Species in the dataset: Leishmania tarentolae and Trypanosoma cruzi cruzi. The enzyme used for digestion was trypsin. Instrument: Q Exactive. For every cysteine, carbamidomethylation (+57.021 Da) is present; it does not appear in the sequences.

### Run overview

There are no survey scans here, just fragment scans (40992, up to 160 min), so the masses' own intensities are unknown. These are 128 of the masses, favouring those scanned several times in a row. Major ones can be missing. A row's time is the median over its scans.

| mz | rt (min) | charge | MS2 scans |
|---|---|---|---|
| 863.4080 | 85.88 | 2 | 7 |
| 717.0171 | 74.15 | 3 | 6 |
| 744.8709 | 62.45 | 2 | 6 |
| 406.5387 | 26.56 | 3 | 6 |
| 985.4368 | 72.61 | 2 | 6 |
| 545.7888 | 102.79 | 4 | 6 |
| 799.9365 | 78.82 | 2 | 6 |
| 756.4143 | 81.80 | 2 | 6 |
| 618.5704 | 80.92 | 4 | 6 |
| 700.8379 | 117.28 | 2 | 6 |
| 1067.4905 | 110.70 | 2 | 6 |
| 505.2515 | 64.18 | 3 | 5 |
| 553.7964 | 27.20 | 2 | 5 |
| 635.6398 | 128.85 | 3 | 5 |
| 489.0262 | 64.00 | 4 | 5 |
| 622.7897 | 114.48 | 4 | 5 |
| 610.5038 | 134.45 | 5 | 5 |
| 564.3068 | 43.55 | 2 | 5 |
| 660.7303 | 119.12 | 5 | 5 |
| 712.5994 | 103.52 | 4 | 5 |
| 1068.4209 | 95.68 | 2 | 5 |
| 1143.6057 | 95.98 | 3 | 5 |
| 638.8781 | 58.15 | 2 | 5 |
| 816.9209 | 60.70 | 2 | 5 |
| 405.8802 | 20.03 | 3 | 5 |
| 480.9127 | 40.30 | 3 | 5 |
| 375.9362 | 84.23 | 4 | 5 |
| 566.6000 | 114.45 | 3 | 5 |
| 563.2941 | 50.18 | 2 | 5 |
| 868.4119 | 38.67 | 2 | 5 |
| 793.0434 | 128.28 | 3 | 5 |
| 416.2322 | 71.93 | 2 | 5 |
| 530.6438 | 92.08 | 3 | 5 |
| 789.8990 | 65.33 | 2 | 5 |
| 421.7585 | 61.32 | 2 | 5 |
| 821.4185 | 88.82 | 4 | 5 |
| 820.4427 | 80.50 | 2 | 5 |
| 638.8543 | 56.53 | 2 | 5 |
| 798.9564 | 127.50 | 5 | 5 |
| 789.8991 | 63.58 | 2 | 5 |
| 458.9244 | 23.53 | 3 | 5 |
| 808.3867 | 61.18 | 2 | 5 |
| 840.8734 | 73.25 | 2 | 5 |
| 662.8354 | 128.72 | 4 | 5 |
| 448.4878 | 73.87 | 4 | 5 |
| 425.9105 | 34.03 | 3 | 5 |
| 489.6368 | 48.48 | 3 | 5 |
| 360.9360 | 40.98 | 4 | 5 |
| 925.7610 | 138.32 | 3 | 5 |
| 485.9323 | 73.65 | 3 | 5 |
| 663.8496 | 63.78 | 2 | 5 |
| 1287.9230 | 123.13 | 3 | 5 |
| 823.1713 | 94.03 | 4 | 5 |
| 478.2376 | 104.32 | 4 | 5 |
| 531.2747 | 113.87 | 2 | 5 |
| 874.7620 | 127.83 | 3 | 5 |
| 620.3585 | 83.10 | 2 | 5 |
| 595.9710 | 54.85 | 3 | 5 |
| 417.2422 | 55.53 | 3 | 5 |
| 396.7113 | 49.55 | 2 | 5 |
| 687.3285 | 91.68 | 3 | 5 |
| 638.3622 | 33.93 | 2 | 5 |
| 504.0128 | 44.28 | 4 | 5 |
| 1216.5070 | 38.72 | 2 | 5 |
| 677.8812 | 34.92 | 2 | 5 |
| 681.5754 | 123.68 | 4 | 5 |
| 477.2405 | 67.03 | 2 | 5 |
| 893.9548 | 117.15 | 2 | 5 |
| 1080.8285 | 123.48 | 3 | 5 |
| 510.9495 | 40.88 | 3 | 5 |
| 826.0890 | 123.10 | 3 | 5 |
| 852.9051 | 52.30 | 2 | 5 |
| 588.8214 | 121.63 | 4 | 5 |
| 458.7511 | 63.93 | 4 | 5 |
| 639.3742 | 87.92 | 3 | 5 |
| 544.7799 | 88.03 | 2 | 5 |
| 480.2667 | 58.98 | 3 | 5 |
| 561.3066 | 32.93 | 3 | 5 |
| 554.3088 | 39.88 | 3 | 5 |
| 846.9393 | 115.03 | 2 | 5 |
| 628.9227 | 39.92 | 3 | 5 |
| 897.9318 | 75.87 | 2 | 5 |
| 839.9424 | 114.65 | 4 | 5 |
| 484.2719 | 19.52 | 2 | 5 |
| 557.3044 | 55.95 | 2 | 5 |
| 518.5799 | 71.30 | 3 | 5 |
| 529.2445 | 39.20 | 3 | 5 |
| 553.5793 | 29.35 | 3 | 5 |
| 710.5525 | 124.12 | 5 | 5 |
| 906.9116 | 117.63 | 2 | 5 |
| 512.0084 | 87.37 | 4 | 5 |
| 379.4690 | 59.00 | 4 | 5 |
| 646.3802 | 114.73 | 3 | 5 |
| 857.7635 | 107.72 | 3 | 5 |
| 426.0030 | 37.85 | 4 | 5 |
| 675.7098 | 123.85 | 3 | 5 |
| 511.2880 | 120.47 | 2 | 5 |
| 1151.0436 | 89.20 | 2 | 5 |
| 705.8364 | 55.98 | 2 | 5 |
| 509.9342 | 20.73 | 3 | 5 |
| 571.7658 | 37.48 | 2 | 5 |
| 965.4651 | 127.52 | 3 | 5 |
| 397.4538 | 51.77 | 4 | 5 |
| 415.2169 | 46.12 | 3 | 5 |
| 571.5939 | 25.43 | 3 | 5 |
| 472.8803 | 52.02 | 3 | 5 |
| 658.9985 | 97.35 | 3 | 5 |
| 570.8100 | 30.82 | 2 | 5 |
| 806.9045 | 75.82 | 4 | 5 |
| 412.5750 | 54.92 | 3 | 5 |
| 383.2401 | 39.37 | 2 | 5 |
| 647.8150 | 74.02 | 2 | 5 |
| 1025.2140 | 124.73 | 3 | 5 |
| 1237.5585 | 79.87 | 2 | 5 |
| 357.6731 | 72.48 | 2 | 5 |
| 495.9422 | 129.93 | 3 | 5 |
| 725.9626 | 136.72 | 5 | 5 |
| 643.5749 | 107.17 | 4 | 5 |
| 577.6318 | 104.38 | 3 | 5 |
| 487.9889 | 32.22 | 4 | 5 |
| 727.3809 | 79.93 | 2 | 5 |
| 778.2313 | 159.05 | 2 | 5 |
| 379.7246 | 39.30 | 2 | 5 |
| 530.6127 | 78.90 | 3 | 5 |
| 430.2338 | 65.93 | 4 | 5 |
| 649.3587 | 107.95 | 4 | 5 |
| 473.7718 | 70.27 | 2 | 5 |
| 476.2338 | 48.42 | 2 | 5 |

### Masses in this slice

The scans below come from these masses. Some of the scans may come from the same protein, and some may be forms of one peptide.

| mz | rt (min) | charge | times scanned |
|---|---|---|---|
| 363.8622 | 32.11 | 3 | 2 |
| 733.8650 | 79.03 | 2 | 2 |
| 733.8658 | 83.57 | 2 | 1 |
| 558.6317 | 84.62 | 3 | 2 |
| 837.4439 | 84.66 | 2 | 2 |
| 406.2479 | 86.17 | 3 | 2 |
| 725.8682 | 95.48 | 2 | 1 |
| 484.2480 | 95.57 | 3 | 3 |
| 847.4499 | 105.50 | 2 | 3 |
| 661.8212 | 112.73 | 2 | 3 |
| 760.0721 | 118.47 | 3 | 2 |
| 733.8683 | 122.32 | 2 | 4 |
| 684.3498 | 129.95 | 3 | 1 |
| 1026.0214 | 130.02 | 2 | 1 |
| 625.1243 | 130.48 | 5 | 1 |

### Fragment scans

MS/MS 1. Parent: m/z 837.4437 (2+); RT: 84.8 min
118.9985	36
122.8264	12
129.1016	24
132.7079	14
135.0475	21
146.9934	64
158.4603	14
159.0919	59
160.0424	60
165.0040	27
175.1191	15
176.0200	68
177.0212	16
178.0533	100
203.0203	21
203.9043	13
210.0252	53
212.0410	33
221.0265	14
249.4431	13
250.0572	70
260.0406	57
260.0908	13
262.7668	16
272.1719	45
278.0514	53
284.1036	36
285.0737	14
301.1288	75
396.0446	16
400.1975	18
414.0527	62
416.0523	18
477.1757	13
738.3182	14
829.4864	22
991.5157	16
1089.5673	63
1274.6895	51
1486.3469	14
Candidates, best first:
1) WNVGKEMNTLTKPR [90%]
Source protein: Uncharacterized protein (LtaPh_3008400, A0A640KT07)
Peak assignments: 159.0919 is imm W, 175.1191 is y_1, 272.1719 is y_2, 284.1036 is b_2-NH3, 301.1288 is b_2, 400.1975 is b_3, 829.4864 is y_7, 1089.5673 is y_9, 1274.6895 is y_11

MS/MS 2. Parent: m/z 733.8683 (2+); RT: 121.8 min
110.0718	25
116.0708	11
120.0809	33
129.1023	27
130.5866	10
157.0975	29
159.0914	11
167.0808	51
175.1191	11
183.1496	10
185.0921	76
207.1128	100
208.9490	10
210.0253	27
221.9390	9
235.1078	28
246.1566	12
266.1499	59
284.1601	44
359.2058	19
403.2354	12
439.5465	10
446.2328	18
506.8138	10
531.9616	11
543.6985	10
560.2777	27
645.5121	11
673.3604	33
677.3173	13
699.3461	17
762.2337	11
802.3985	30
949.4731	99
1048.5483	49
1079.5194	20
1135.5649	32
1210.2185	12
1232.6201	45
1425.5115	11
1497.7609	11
Candidates, best first:
1) SFPSVFELNSPSR [99%]
Source protein: Uncharacterized protein (LtaPh_3008400, A0A640KT07)
Peak assignments: 120.0809 is imm F, 157.0975 is internal PS-CO, 167.0808 is internal PS-H2O, 175.1191 is y_1, 185.0921 is internal PS, 207.1128 is a_2, 235.1078 is b_2, 266.1499 is internal PSV-H2O, 284.1601 is internal PSV, 359.2058 is y_3, 446.2328 is y_4, 560.2777 is y_5, 673.3604 is y_6, 802.3985 is y_7, 949.4731 is y_8, 1048.5483 is y_9, 1135.5649 is y_10, 1232.6201 is y_11

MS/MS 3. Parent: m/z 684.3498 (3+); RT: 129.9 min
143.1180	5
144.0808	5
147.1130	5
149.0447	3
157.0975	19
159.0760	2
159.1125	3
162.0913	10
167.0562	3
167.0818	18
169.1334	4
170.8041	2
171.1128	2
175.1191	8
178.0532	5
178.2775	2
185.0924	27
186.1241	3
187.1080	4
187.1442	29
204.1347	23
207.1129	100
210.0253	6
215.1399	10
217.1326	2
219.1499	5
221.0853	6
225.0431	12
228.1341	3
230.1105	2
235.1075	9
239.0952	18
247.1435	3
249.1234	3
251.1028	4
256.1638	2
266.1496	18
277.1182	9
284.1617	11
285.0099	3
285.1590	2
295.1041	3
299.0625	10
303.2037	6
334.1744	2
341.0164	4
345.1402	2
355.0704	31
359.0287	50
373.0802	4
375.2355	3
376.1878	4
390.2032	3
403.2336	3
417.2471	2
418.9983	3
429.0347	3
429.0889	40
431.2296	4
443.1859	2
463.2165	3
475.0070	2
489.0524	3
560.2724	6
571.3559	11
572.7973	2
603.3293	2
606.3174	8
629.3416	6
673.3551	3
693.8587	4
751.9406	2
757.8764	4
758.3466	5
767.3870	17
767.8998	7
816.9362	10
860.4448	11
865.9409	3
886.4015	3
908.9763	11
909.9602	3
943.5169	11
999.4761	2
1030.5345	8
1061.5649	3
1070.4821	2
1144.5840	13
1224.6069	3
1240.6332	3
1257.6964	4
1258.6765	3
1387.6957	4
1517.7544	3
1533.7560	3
Compared with scan 2, this peptide measures about 584.31 Da heavier. The peaks in common include that scan's b_2. Moved by the same mass: that scan's y_3 to 943.5169 (y_8 here), y_4 to 1030.5345 (y_9 here), y_5 to 1144.5840 (y_10 here), y_8 to 1533.7560 (y_13 here).
Candidates, best first:
1) SFPSVFELNSPSRWNVGK [99%]
Source protein: Uncharacterized protein (LtaPh_3008400, A0A640KT07)
Peak assignments: 147.1130 is y_1, 186.1241 is y_2-H2O, 187.1080 is y_2-NH3, 204.1347 is y_2, 207.1129 is a_2, 235.1075 is b_2, 266.1496 is internal PSV-H2O, 284.1617 is internal PSV, 303.2037 is y_3, 334.1744 is internal SVF, 376.1878 is internal VFE, 390.2032 is internal FEL, 417.2471 is y_4, 431.2296 is internal FPSV, 463.2165 is internal SVFE, 560.2724 is internal PSVFE, 572.7973 is y_10^2+, 603.3293 is y_5, 606.3174 is y_16^3+, 629.3416 is y_11^2+, 673.3551 is internal PSVFEL, 693.8587 is y_12^2+, 767.3870 is y_13^2+, 816.9362 is y_14^2+, 860.4448 is y_15^2+, 908.9763 is y_16^2+, 943.5169 is y_8, 1030.5345 is y_9, 1144.5840 is y_10, 1240.6332 is y_11-NH3, 1533.7560 is y_13

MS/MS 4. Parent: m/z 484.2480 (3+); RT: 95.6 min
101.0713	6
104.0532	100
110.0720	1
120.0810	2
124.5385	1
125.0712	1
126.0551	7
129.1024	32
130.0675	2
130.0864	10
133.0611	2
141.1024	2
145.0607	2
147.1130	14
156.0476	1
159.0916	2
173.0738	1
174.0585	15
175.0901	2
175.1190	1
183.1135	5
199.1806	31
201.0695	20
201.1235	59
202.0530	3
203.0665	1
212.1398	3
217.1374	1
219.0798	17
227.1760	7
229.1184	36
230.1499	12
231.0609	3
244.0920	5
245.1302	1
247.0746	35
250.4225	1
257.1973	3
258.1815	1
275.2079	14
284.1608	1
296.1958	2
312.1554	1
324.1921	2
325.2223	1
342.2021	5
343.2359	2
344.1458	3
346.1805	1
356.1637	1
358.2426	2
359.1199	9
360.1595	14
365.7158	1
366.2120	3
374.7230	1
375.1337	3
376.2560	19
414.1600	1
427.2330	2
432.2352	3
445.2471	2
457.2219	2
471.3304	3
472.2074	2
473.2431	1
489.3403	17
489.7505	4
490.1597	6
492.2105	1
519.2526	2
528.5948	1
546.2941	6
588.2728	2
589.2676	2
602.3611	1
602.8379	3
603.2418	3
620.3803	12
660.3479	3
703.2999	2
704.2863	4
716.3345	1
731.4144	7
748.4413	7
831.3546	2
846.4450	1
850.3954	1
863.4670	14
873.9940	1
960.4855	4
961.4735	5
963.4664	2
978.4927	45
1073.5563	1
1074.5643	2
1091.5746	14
Candidates, best first:
1) MDLIDDQMLTKK [99%]
Source protein: Uncharacterized protein (LtaPh_3008400, A0A640KT07)
Peak assignments: 101.0713 is imm Q, 104.0532 is imm M, 129.1024 is y_1-H2O, 130.0864 is y_1-NH3, 147.1130 is y_1, 199.1806 is internal LI-CO, 201.1235 is internal DL-CO, 203.0665 is internal DD-CO, 212.1398 is internal TK-H2O, 217.1374 is internal ML-CO, 219.0798 is a_2, 227.1760 is internal LI, 229.1184 is internal DL, 230.1499 is internal TK, 231.0609 is internal DD, 244.0920 is internal DQ, 245.1302 is internal ML, 247.0746 is b_2, 257.1973 is y_2-H2O, 258.1815 is y_2-NH3, 275.2079 is y_2, 325.2223 is internal LTK-H2O, 342.2021 is internal DLI, 343.2359 is internal LTK, 344.1458 is internal IDD, 346.1805 is internal MLT, 358.2426 is y_3-H2O, 359.1199 is internal DDQ, 360.1595 is b_3, 365.7158 is y_6-H2O^2+, 366.2120 is y_6-NH3^2+, 374.7230 is y_6^2+, 375.1337 is internal DQM, 376.2560 is y_3, 432.2352 is y_7^2+, 445.2471 is a_4, 471.3304 is y_4-H2O, 472.2074 is internal IDDQ, 473.2431 is b_4, 489.3403 is y_4, 489.7505 is y_8^2+, 490.1597 is internal DDQM, 546.2941 is y_9^2+, 588.2728 is b_5, 602.8379 is y_10^2+, 620.3803 is y_5, 660.3479 is y_11^2+, 703.2999 is b_6, 731.4144 is y_6-NH3, 748.4413 is y_6, 831.3546 is b_7, 846.4450 is y_7-NH3, 863.4670 is y_7, 960.4855 is y_8-H2O, 961.4735 is y_8-NH3, 978.4927 is y_8, 1091.5746 is y_9

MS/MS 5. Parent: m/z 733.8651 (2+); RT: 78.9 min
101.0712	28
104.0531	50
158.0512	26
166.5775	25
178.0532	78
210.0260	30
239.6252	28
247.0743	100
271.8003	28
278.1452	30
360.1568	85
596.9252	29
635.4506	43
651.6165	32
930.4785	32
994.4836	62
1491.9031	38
Relative to scan 4, the neutral mass is about 15.99 Da heavier. Recurring here: that scan's b_2 and b_3. Moved by the same mass: that scan's y_8 to 994.4836.
Candidates, best first:
1) MDLIDDQM(ox)LTKK [90%]
Source protein: Uncharacterized protein (LtaPh_3008400, A0A640KT07)
Peak assignments: 101.0712 is imm Q, 104.0531 is imm M, 247.0743 is b_2, 360.1568 is b_3, 994.4836 is y_8

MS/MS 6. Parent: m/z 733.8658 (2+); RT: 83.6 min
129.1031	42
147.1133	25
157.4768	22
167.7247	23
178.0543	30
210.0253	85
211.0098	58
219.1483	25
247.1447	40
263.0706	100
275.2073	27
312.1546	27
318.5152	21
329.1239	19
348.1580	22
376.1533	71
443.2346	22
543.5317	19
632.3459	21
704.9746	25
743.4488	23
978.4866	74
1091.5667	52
Against scan 4, the neutral mass is about 15.99 Da heavier. The peaks in common include scan 4's y_1, y_2, y_8 and y_9. Moved by the same mass: scan 4's b_2 to 263.0706, b_3 to 376.1533.
Candidates, best first:
1) M(ox)DLIDDQMLTKK [90%]
Source protein: Uncharacterized protein (LtaPh_3008400, A0A640KT07)
Peak assignments: 129.1031 is y_1-H2O, 147.1133 is y_1, 263.0706 is b_2, 275.2073 is y_2, 312.1546 is b_3-CH4SO, 348.1580 is a_3, 376.1533 is b_3, 978.4866 is y_8, 1091.5667 is y_9

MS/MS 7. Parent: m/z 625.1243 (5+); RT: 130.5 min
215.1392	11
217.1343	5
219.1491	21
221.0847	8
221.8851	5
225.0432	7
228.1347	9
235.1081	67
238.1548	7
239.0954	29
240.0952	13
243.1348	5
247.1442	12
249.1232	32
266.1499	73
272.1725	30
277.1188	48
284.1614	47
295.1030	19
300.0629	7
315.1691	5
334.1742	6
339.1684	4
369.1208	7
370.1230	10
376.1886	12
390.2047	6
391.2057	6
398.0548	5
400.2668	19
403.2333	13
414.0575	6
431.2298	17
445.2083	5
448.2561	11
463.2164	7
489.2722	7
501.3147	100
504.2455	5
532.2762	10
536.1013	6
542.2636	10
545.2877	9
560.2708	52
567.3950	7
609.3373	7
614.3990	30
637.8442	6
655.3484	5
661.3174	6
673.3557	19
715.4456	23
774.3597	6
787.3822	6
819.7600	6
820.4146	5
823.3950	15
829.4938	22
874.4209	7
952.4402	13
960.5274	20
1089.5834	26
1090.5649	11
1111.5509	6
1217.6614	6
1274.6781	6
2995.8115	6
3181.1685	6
Relative to scan 3, this peptide measures about 1070.56 Da heavier. The peaks in common include scan 3's b_2. Moved by the same mass: scan 3's y_1 to 1217.6614 (y_10 here), y_2 to 1274.6781 (y_11 here).
Candidates, best first:
1) SFPSVFELNSPSRWNVGKEMNTLTKPR [90%]
Source protein: Uncharacterized protein (LtaPh_3008400, A0A640KT07)
Peak assignments: 235.1081 is b_2, 266.1499 is internal PSV-H2O, 272.1725 is y_2, 284.1614 is internal PSV, 315.1691 is internal LNS, 334.1742 is internal SVF, 376.1886 is internal VFE, 390.2047 is internal FEL, 400.2668 is y_3, 431.2298 is internal FPSV, 463.2164 is internal SVFE, 489.2722 is internal VFEL, 501.3147 is y_4, 504.2455 is internal FELN, 545.2877 is y_9^2+, 560.2708 is internal PSVFE, 609.3373 is y_10^2+, 614.3990 is y_5, 637.8442 is y_11^2+, 673.3557 is internal PSVFEL, 715.4456 is y_6, 819.7600 is y_21^3+, 829.4938 is y_7, 874.4209 is b_23^3+, 960.5274 is y_8, 1089.5834 is y_9, 1217.6614 is y_10, 1274.6781 is y_11

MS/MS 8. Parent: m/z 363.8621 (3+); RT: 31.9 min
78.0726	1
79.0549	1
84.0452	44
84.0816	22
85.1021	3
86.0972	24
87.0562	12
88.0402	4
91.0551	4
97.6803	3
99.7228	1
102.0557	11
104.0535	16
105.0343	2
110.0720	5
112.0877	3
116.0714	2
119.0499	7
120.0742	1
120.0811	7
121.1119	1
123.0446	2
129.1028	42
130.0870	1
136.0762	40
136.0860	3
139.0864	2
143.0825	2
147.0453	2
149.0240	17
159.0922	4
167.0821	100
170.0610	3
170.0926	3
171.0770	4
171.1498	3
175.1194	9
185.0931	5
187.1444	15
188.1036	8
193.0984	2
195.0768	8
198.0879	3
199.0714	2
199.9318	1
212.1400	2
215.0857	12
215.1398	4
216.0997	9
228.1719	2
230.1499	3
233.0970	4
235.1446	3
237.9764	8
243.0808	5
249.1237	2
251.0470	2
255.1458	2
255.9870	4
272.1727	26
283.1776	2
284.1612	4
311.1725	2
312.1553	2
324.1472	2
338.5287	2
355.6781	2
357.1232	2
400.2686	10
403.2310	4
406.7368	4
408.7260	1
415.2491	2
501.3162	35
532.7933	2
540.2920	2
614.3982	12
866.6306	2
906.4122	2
Against scan 7, this peptide measures about 2032.02 Da lighter. Shared peaks include that scan's y_2, y_3, y_4 and y_5.
Candidates, best first:
1) EMNTLTKPR [99%]
Source protein: Uncharacterized protein (LtaPh_3008400, A0A640KT07)
Peak assignments: 84.0452 is imm E-H2O, 84.0816 is imm K-NH3, 86.0972 is imm L/I, 87.0562 is imm N, 102.0557 is a_1, 104.0535 is imm M, 112.0877 is imm R-NH3, 175.1194 is y_1, 233.0970 is a_2, 243.0808 is b_2-H2O, 255.1458 is y_2-NH3, 272.1727 is y_2, 357.1232 is b_3-H2O, 400.2686 is y_3, 406.7368 is y_7-NH3^2+, 415.2491 is y_7^2+, 501.3162 is y_4, 614.3982 is y_5

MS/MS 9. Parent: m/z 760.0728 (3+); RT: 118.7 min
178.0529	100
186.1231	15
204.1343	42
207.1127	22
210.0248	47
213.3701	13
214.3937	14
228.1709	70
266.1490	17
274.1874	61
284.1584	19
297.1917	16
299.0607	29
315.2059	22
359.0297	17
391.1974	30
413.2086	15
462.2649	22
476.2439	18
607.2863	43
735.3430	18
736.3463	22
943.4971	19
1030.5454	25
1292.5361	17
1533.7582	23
Compared with scan 3, the neutral mass is about 227.17 Da heavier. Shared peaks include scan 3's y_2, y_8, y_9 and y_13. Moved by the same mass: that scan's b_2 to 462.2649 (b_4 here).
Candidates, best first:
1) VKSFPSVFELNSPSRWNVGK [90%]
Source protein: Uncharacterized protein (LtaPh_3008400, A0A640KT07)
Peak assignments: 186.1231 is y_2-H2O, 204.1343 is y_2, 228.1709 is b_2, 266.1490 is internal PSV-H2O, 284.1584 is internal PSV, 297.1917 is b_3-H2O, 315.2059 is b_3, 462.2649 is b_4, 943.4971 is y_8, 1030.5454 is y_9, 1533.7582 is y_13

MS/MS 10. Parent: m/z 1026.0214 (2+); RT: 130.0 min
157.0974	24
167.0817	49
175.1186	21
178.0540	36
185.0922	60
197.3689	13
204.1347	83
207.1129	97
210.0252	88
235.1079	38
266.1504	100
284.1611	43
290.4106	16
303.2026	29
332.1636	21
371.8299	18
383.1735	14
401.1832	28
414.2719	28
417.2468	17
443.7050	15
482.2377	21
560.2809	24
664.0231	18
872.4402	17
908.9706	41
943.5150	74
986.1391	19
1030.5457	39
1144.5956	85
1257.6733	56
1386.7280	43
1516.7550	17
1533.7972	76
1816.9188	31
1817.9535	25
The same neutral mass as scan 3, at another charge and at about the same time. Recurring here: that scan's b_2, y_2, y_3, y_4, y_8, y_9, y_10 and y_16^2+.
Candidates, best first:
1) SFPSVFELNSPSRWNVGK [99%]
Source protein: Uncharacterized protein (LtaPh_3008400, A0A640KT07)
Peak assignments: 157.0974 is internal VG, 167.0817 is internal PS-H2O, 185.0922 is internal PS, 204.1347 is y_2, 207.1129 is a_2, 235.1079 is b_2, 266.1504 is internal PSV-H2O, 284.1611 is internal PSV, 303.2026 is y_3, 332.1636 is b_3, 401.1832 is b_4-H2O, 417.2468 is y_4, 908.9706 is y_16^2+, 943.5150 is y_8, 1030.5457 is y_9, 1144.5956 is y_10, 1257.6733 is y_11, 1386.7280 is y_12, 1516.7550 is y_13-NH3, 1533.7972 is y_13, 1816.9188 is y_16

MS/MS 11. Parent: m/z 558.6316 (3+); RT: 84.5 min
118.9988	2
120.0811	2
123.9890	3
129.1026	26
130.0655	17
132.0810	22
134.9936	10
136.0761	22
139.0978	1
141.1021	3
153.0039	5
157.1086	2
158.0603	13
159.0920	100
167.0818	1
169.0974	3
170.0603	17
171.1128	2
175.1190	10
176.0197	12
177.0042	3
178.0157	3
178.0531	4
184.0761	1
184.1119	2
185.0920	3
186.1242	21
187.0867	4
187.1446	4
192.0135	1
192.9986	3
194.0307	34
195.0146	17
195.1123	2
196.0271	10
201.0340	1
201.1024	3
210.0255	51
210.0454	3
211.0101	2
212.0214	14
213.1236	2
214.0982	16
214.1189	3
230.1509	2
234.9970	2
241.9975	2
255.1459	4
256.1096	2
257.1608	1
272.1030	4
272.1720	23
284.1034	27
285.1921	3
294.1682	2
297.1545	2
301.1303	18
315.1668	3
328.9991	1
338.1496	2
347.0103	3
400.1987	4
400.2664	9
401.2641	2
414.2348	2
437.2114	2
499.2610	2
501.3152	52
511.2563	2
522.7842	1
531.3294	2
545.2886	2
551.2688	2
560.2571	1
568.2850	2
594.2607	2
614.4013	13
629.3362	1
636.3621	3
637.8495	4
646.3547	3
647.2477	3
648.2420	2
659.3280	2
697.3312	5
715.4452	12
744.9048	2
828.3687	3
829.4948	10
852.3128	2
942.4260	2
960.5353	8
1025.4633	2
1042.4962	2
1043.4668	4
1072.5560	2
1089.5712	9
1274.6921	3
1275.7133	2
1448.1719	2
Same neutral mass as scan 1, in a different charge state and at about the same time. Recurring here: that scan's b_2, b_3, y_1, y_2, y_7, y_9 and y_11.
Candidates, best first:
1) WNVGKEMNTLTKPR [99%]
Source protein: Uncharacterized protein (LtaPh_3008400, A0A640KT07)
Peak assignments: 157.1086 is y_1-H2O, 159.0920 is imm W, 175.1190 is y_1, 186.1242 is internal GK, 214.1189 is internal NV, 230.1509 is internal TK, 255.1459 is y_2-NH3, 272.1720 is y_2, 284.1034 is b_2-NH3, 285.1921 is internal VGK, 297.1545 is internal GKE-H2O, 301.1303 is b_2, 315.1668 is internal GKE, 400.1987 is b_3, 400.2664 is y_3, 414.2348 is internal VGKE, 501.3152 is y_4, 545.2886 is y_9^2+, 568.2850 is b_5-NH3, 614.4013 is y_5, 629.3362 is y_11-NH3^2+, 637.8495 is y_11^2+, 697.3312 is b_6-NH3, 715.4452 is y_6, 828.3687 is b_7-NH3, 829.4948 is y_7, 942.4260 is b_8-NH3, 960.5353 is y_8, 1043.4668 is b_9-NH3, 1072.5560 is y_9-NH3, 1089.5712 is y_9, 1274.6921 is y_11

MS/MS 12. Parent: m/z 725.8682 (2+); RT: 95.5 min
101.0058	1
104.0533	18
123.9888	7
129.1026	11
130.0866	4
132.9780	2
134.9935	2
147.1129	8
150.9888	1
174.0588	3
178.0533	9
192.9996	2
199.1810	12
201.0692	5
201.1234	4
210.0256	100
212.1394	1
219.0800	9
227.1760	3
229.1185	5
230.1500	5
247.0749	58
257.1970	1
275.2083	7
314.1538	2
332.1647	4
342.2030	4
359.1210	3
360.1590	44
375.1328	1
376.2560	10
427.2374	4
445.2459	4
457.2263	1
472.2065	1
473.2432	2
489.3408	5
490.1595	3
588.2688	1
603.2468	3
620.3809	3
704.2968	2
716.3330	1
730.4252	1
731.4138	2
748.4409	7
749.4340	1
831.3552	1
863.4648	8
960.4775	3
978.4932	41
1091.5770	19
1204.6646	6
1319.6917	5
The same neutral mass as scan 4, in a different charge state and at about the same time. Recurring here: scan 4's y_2, y_3, y_4, y_5, y_6, y_7, y_8 and y_9.
Candidates, best first:
1) MDLIDDQMLTKK [99%]
Source protein: Uncharacterized protein (LtaPh_3008400, A0A640KT07)
Peak assignments: 104.0533 is imm M, 129.1026 is y_1-H2O, 130.0866 is y_1-NH3, 147.1129 is y_1, 199.1810 is internal LI-CO, 201.1234 is internal DL-CO, 212.1394 is internal TK-H2O, 219.0800 is a_2, 227.1760 is internal LI, 229.1185 is internal DL, 230.1500 is internal TK, 247.0749 is b_2, 257.1970 is y_2-H2O, 275.2083 is y_2, 332.1647 is a_3, 342.2030 is internal DLI, 359.1210 is internal DDQ, 360.1590 is b_3, 375.1328 is internal DQM, 376.2560 is y_3, 445.2459 is a_4, 457.2263 is internal DLID, 472.2065 is internal IDDQ, 473.2432 is b_4, 489.3408 is y_4, 490.1595 is internal DDQM, 588.2688 is b_5, 620.3809 is y_5, 730.4252 is y_6-H2O, 731.4138 is y_6-NH3, 748.4409 is y_6, 831.3552 is b_7, 863.4648 is y_7, 960.4775 is y_8-H2O, 978.4932 is y_8, 1091.5770 is y_9, 1204.6646 is y_10, 1319.6917 is y_11

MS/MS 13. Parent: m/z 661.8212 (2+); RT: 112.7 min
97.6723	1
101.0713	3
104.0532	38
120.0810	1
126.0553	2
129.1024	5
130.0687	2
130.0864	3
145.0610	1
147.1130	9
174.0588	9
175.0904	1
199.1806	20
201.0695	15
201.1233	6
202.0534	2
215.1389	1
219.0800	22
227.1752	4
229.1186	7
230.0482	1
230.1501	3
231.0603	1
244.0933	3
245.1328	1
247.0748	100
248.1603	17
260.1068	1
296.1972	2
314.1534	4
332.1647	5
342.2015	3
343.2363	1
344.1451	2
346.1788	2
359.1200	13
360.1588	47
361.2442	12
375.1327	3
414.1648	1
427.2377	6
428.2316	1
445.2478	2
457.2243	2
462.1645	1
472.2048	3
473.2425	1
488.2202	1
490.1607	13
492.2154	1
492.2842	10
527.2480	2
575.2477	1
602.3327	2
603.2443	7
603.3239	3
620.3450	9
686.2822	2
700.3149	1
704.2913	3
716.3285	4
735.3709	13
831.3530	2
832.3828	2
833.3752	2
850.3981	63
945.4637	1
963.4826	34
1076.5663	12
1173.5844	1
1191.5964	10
Compared with scan 12, the neutral mass is about 128.09 Da lighter. Recurring here: scan 12's b_2, b_3, b_4, b_7 and y_1. Moved by the same mass: that scan's y_3 to 248.1603 (y_2 here), y_4 to 361.2442 (y_3 here), y_5 to 492.2842 (y_4 here), y_6 to 620.3450 (y_5 here), y_7 to 735.3709 (y_6 here).
Candidates, best first:
1) MDLIDDQMLTK [99%]
Source protein: Uncharacterized protein (LtaPh_3008400, A0A640KT07)
Peak assignments: 101.0713 is imm Q, 104.0532 is imm M, 129.1024 is y_1-H2O, 130.0864 is y_1-NH3, 147.1130 is y_1, 199.1806 is internal LI-CO, 201.1233 is internal DL-CO, 215.1389 is internal LT, 219.0800 is a_2, 227.1752 is internal LI, 229.1186 is internal DL, 230.1501 is y_2-H2O, 231.0603 is internal DD, 244.0933 is internal DQ, 245.1328 is internal ML, 247.0748 is b_2, 248.1603 is y_2, 260.1068 is internal QM, 332.1647 is a_3, 342.2015 is internal DLI, 343.2363 is y_3-H2O, 344.1451 is internal IDD, 346.1788 is internal MLT, 359.1200 is internal DDQ, 360.1588 is b_3, 361.2442 is y_3, 375.1327 is internal DQM, 445.2478 is a_4, 472.2048 is internal IDDQ, 473.2425 is b_4, 488.2202 is internal DQML, 490.1607 is internal DDQM, 492.2842 is y_4, 602.3327 is y_5-H2O, 620.3450 is y_5, 735.3709 is y_6, 831.3530 is b_7, 832.3828 is y_7-H2O, 833.3752 is y_7-NH3, 850.3981 is y_7, 945.4637 is y_8-H2O, 963.4826 is y_8, 1076.5663 is y_9, 1173.5844 is y_10-H2O, 1191.5964 is y_10

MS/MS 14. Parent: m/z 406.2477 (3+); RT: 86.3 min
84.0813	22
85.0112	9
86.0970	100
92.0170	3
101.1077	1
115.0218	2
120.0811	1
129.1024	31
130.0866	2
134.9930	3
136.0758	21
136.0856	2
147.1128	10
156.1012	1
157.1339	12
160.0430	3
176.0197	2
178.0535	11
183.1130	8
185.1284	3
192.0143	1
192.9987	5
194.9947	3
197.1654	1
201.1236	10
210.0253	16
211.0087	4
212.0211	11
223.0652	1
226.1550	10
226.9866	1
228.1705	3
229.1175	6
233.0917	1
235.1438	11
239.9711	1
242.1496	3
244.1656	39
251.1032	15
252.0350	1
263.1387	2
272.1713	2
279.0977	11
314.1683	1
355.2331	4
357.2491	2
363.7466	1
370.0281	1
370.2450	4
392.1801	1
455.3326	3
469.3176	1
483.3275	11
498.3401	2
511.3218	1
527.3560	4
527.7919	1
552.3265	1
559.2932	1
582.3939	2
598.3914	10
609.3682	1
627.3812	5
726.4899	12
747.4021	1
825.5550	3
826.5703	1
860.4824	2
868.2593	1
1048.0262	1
Candidates, best first:
1) LDYVKAGLLPK [99%]
Source protein: Uncharacterized protein (LtaPh_3008400, A0A640KT07)
Peak assignments: 84.0813 is imm K-NH3, 86.0970 is imm L/I, 101.1077 is imm K, 129.1024 is y_1-H2O, 130.0866 is y_1-NH3, 136.0758 is imm Y, 147.1128 is y_1, 201.1236 is a_2, 226.1550 is y_2-H2O, 228.1705 is internal VK, 229.1175 is b_2, 235.1438 is internal YV-CO, 242.1496 is internal AGL, 244.1656 is y_2, 251.1032 is internal DY-CO, 263.1387 is internal YV, 279.0977 is internal DY, 355.2331 is y_7-NH3^2+, 357.2491 is y_3, 363.7466 is y_7^2+, 370.2450 is internal KAGL, 392.1801 is b_3, 527.3560 is y_5, 552.3265 is y_10^2+, 598.3914 is y_6, 726.4899 is y_7, 747.4021 is b_7, 825.5550 is y_8, 860.4824 is b_8

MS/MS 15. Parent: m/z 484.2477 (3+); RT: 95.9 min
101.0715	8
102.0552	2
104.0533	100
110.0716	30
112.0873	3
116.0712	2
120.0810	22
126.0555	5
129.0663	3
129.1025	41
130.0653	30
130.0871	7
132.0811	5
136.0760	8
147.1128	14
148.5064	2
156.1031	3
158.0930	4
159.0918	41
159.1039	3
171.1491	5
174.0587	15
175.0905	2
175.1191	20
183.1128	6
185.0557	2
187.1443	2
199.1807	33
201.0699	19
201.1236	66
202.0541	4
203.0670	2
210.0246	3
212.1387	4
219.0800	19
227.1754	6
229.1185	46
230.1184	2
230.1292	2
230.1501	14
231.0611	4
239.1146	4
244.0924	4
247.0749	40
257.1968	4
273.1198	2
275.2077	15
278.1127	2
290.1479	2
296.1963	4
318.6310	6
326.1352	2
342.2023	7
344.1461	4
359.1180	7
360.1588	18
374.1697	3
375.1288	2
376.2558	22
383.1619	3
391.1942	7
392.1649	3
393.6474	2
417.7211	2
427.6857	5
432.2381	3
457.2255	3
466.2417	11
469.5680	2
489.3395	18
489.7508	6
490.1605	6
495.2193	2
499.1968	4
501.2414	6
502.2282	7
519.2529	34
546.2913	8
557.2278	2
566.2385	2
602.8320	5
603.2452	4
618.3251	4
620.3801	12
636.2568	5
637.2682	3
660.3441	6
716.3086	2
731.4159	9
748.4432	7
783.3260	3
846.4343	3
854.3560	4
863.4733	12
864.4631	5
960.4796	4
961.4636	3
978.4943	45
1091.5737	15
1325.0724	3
Same neutral mass as scan 12, in a different charge state and at about the same time. Recurring here: that scan's y_2, y_3, y_4, y_5, y_6, y_7, y_8 and y_9.
Candidates, best first:
1) MDLIDDQMLTKK [99%]
Source protein: Uncharacterized protein (LtaPh_3008400, A0A640KT07)
Peak assignments: 101.0715 is imm Q, 104.0533 is imm M, 129.1025 is y_1-H2O, 130.0871 is y_1-NH3, 147.1128 is y_1, 219.0800 is a_2, 247.0749 is b_2, 257.1968 is y_2-H2O, 275.2077 is y_2, 342.2023 is internal DLI, 344.1461 is internal IDD, 359.1180 is internal DDQ, 360.1588 is b_3, 376.2558 is y_3, 432.2381 is y_7^2+, 489.3395 is y_4, 489.7508 is y_8^2+, 490.1605 is internal DDQM, 546.2913 is y_9^2+, 602.8320 is y_10^2+, 620.3801 is y_5, 660.3441 is y_11^2+, 731.4159 is y_6-NH3, 748.4432 is y_6, 846.4343 is y_7-NH3, 863.4733 is y_7, 960.4796 is y_8-H2O, 961.4636 is y_8-NH3, 978.4943 is y_8, 1091.5737 is y_9
Probable second peptide in the scan: HTMEHFAYNWVQTDR (4+), giving 175.1191 is y_1, 239.1146 is b_2, 290.1479 is y_2, 391.1942 is y_3, 499.1968 is b_4, 519.2529 is y_4, 618.3251 is y_5, 636.2568 is b_5, 783.3260 is b_6, 854.3560 is b_7

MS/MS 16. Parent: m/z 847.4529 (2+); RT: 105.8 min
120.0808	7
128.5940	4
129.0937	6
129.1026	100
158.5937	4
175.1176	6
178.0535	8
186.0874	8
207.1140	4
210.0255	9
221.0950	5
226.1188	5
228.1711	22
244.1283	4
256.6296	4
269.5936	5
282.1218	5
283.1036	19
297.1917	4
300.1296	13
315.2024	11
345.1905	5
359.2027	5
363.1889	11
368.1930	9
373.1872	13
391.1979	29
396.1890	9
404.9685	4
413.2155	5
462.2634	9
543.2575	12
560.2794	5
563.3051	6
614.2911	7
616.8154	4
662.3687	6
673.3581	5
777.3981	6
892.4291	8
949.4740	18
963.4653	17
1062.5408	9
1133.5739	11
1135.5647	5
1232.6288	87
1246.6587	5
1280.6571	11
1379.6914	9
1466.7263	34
Relative to scan 2, this peptide measures about 227.17 Da heavier. Recurring here: scan 2's y_1, y_3, y_5, y_6, y_8, y_10 and y_11.
Candidates, best first:
1) VKSFPSVFELNSPSR [99%]
Source protein: Uncharacterized protein (LtaPh_3008400, A0A640KT07)
Peak assignments: 120.0808 is imm F, 175.1176 is y_1, 228.1711 is b_2, 297.1917 is b_3-H2O, 315.2024 is b_3, 359.2027 is y_3, 462.2634 is b_4, 543.2575 is y_5-NH3, 560.2794 is y_5, 616.8154 is y_11^2+, 673.3581 is y_6, 949.4740 is y_8, 1135.5647 is y_10, 1232.6288 is y_11, 1379.6914 is y_12, 1466.7263 is y_13

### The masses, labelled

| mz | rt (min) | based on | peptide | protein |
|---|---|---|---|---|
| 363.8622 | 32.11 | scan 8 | EMNTLTKPR | Uncharacterized protein (A0A640KT07) |
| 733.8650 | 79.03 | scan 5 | MDLIDDQM(ox)LTKK | Uncharacterized protein (A0A640KT07) |
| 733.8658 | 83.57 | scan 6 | M(ox)DLIDDQMLTKK | Uncharacterized protein (A0A640KT07) |
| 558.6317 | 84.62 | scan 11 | WNVGKEMNTLTKPR | Uncharacterized protein (A0A640KT07) |
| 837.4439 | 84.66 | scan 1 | WNVGKEMNTLTKPR | Uncharacterized protein (A0A640KT07) |
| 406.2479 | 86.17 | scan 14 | LDYVKAGLLPK | Uncharacterized protein (A0A640KT07) |
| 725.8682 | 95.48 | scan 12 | MDLIDDQMLTKK | Uncharacterized protein (A0A640KT07) |
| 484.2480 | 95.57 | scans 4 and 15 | MDLIDDQMLTKK | Uncharacterized protein (A0A640KT07) |
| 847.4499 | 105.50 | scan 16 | VKSFPSVFELNSPSR | Uncharacterized protein (A0A640KT07) |
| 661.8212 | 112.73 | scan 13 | MDLIDDQMLTK | Uncharacterized protein (A0A640KT07) |
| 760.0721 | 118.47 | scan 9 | VKSFPSVFELNSPSRWNVGK | Uncharacterized protein (A0A640KT07) |
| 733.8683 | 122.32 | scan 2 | SFPSVFELNSPSR | Uncharacterized protein (A0A640KT07) |
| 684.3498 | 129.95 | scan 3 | SFPSVFELNSPSRWNVGK | Uncharacterized protein (A0A640KT07) |
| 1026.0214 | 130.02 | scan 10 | SFPSVFELNSPSRWNVGK | Uncharacterized protein (A0A640KT07) |
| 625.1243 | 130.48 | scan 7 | SFPSVFELNSPSRWNVGKEMNTLTKPR | Uncharacterized protein (A0A640KT07) |

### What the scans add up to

- Scans 1, 2, 3, 4, 5, 6, 7, 8, 9, 10, 11, 12, 13, 14, 15 and 16: 10 peptides of Uncharacterized protein (LtaPh_3008400, A0A640KT07). These scans cover residues 120-160 and 163-173 of its 173 residues.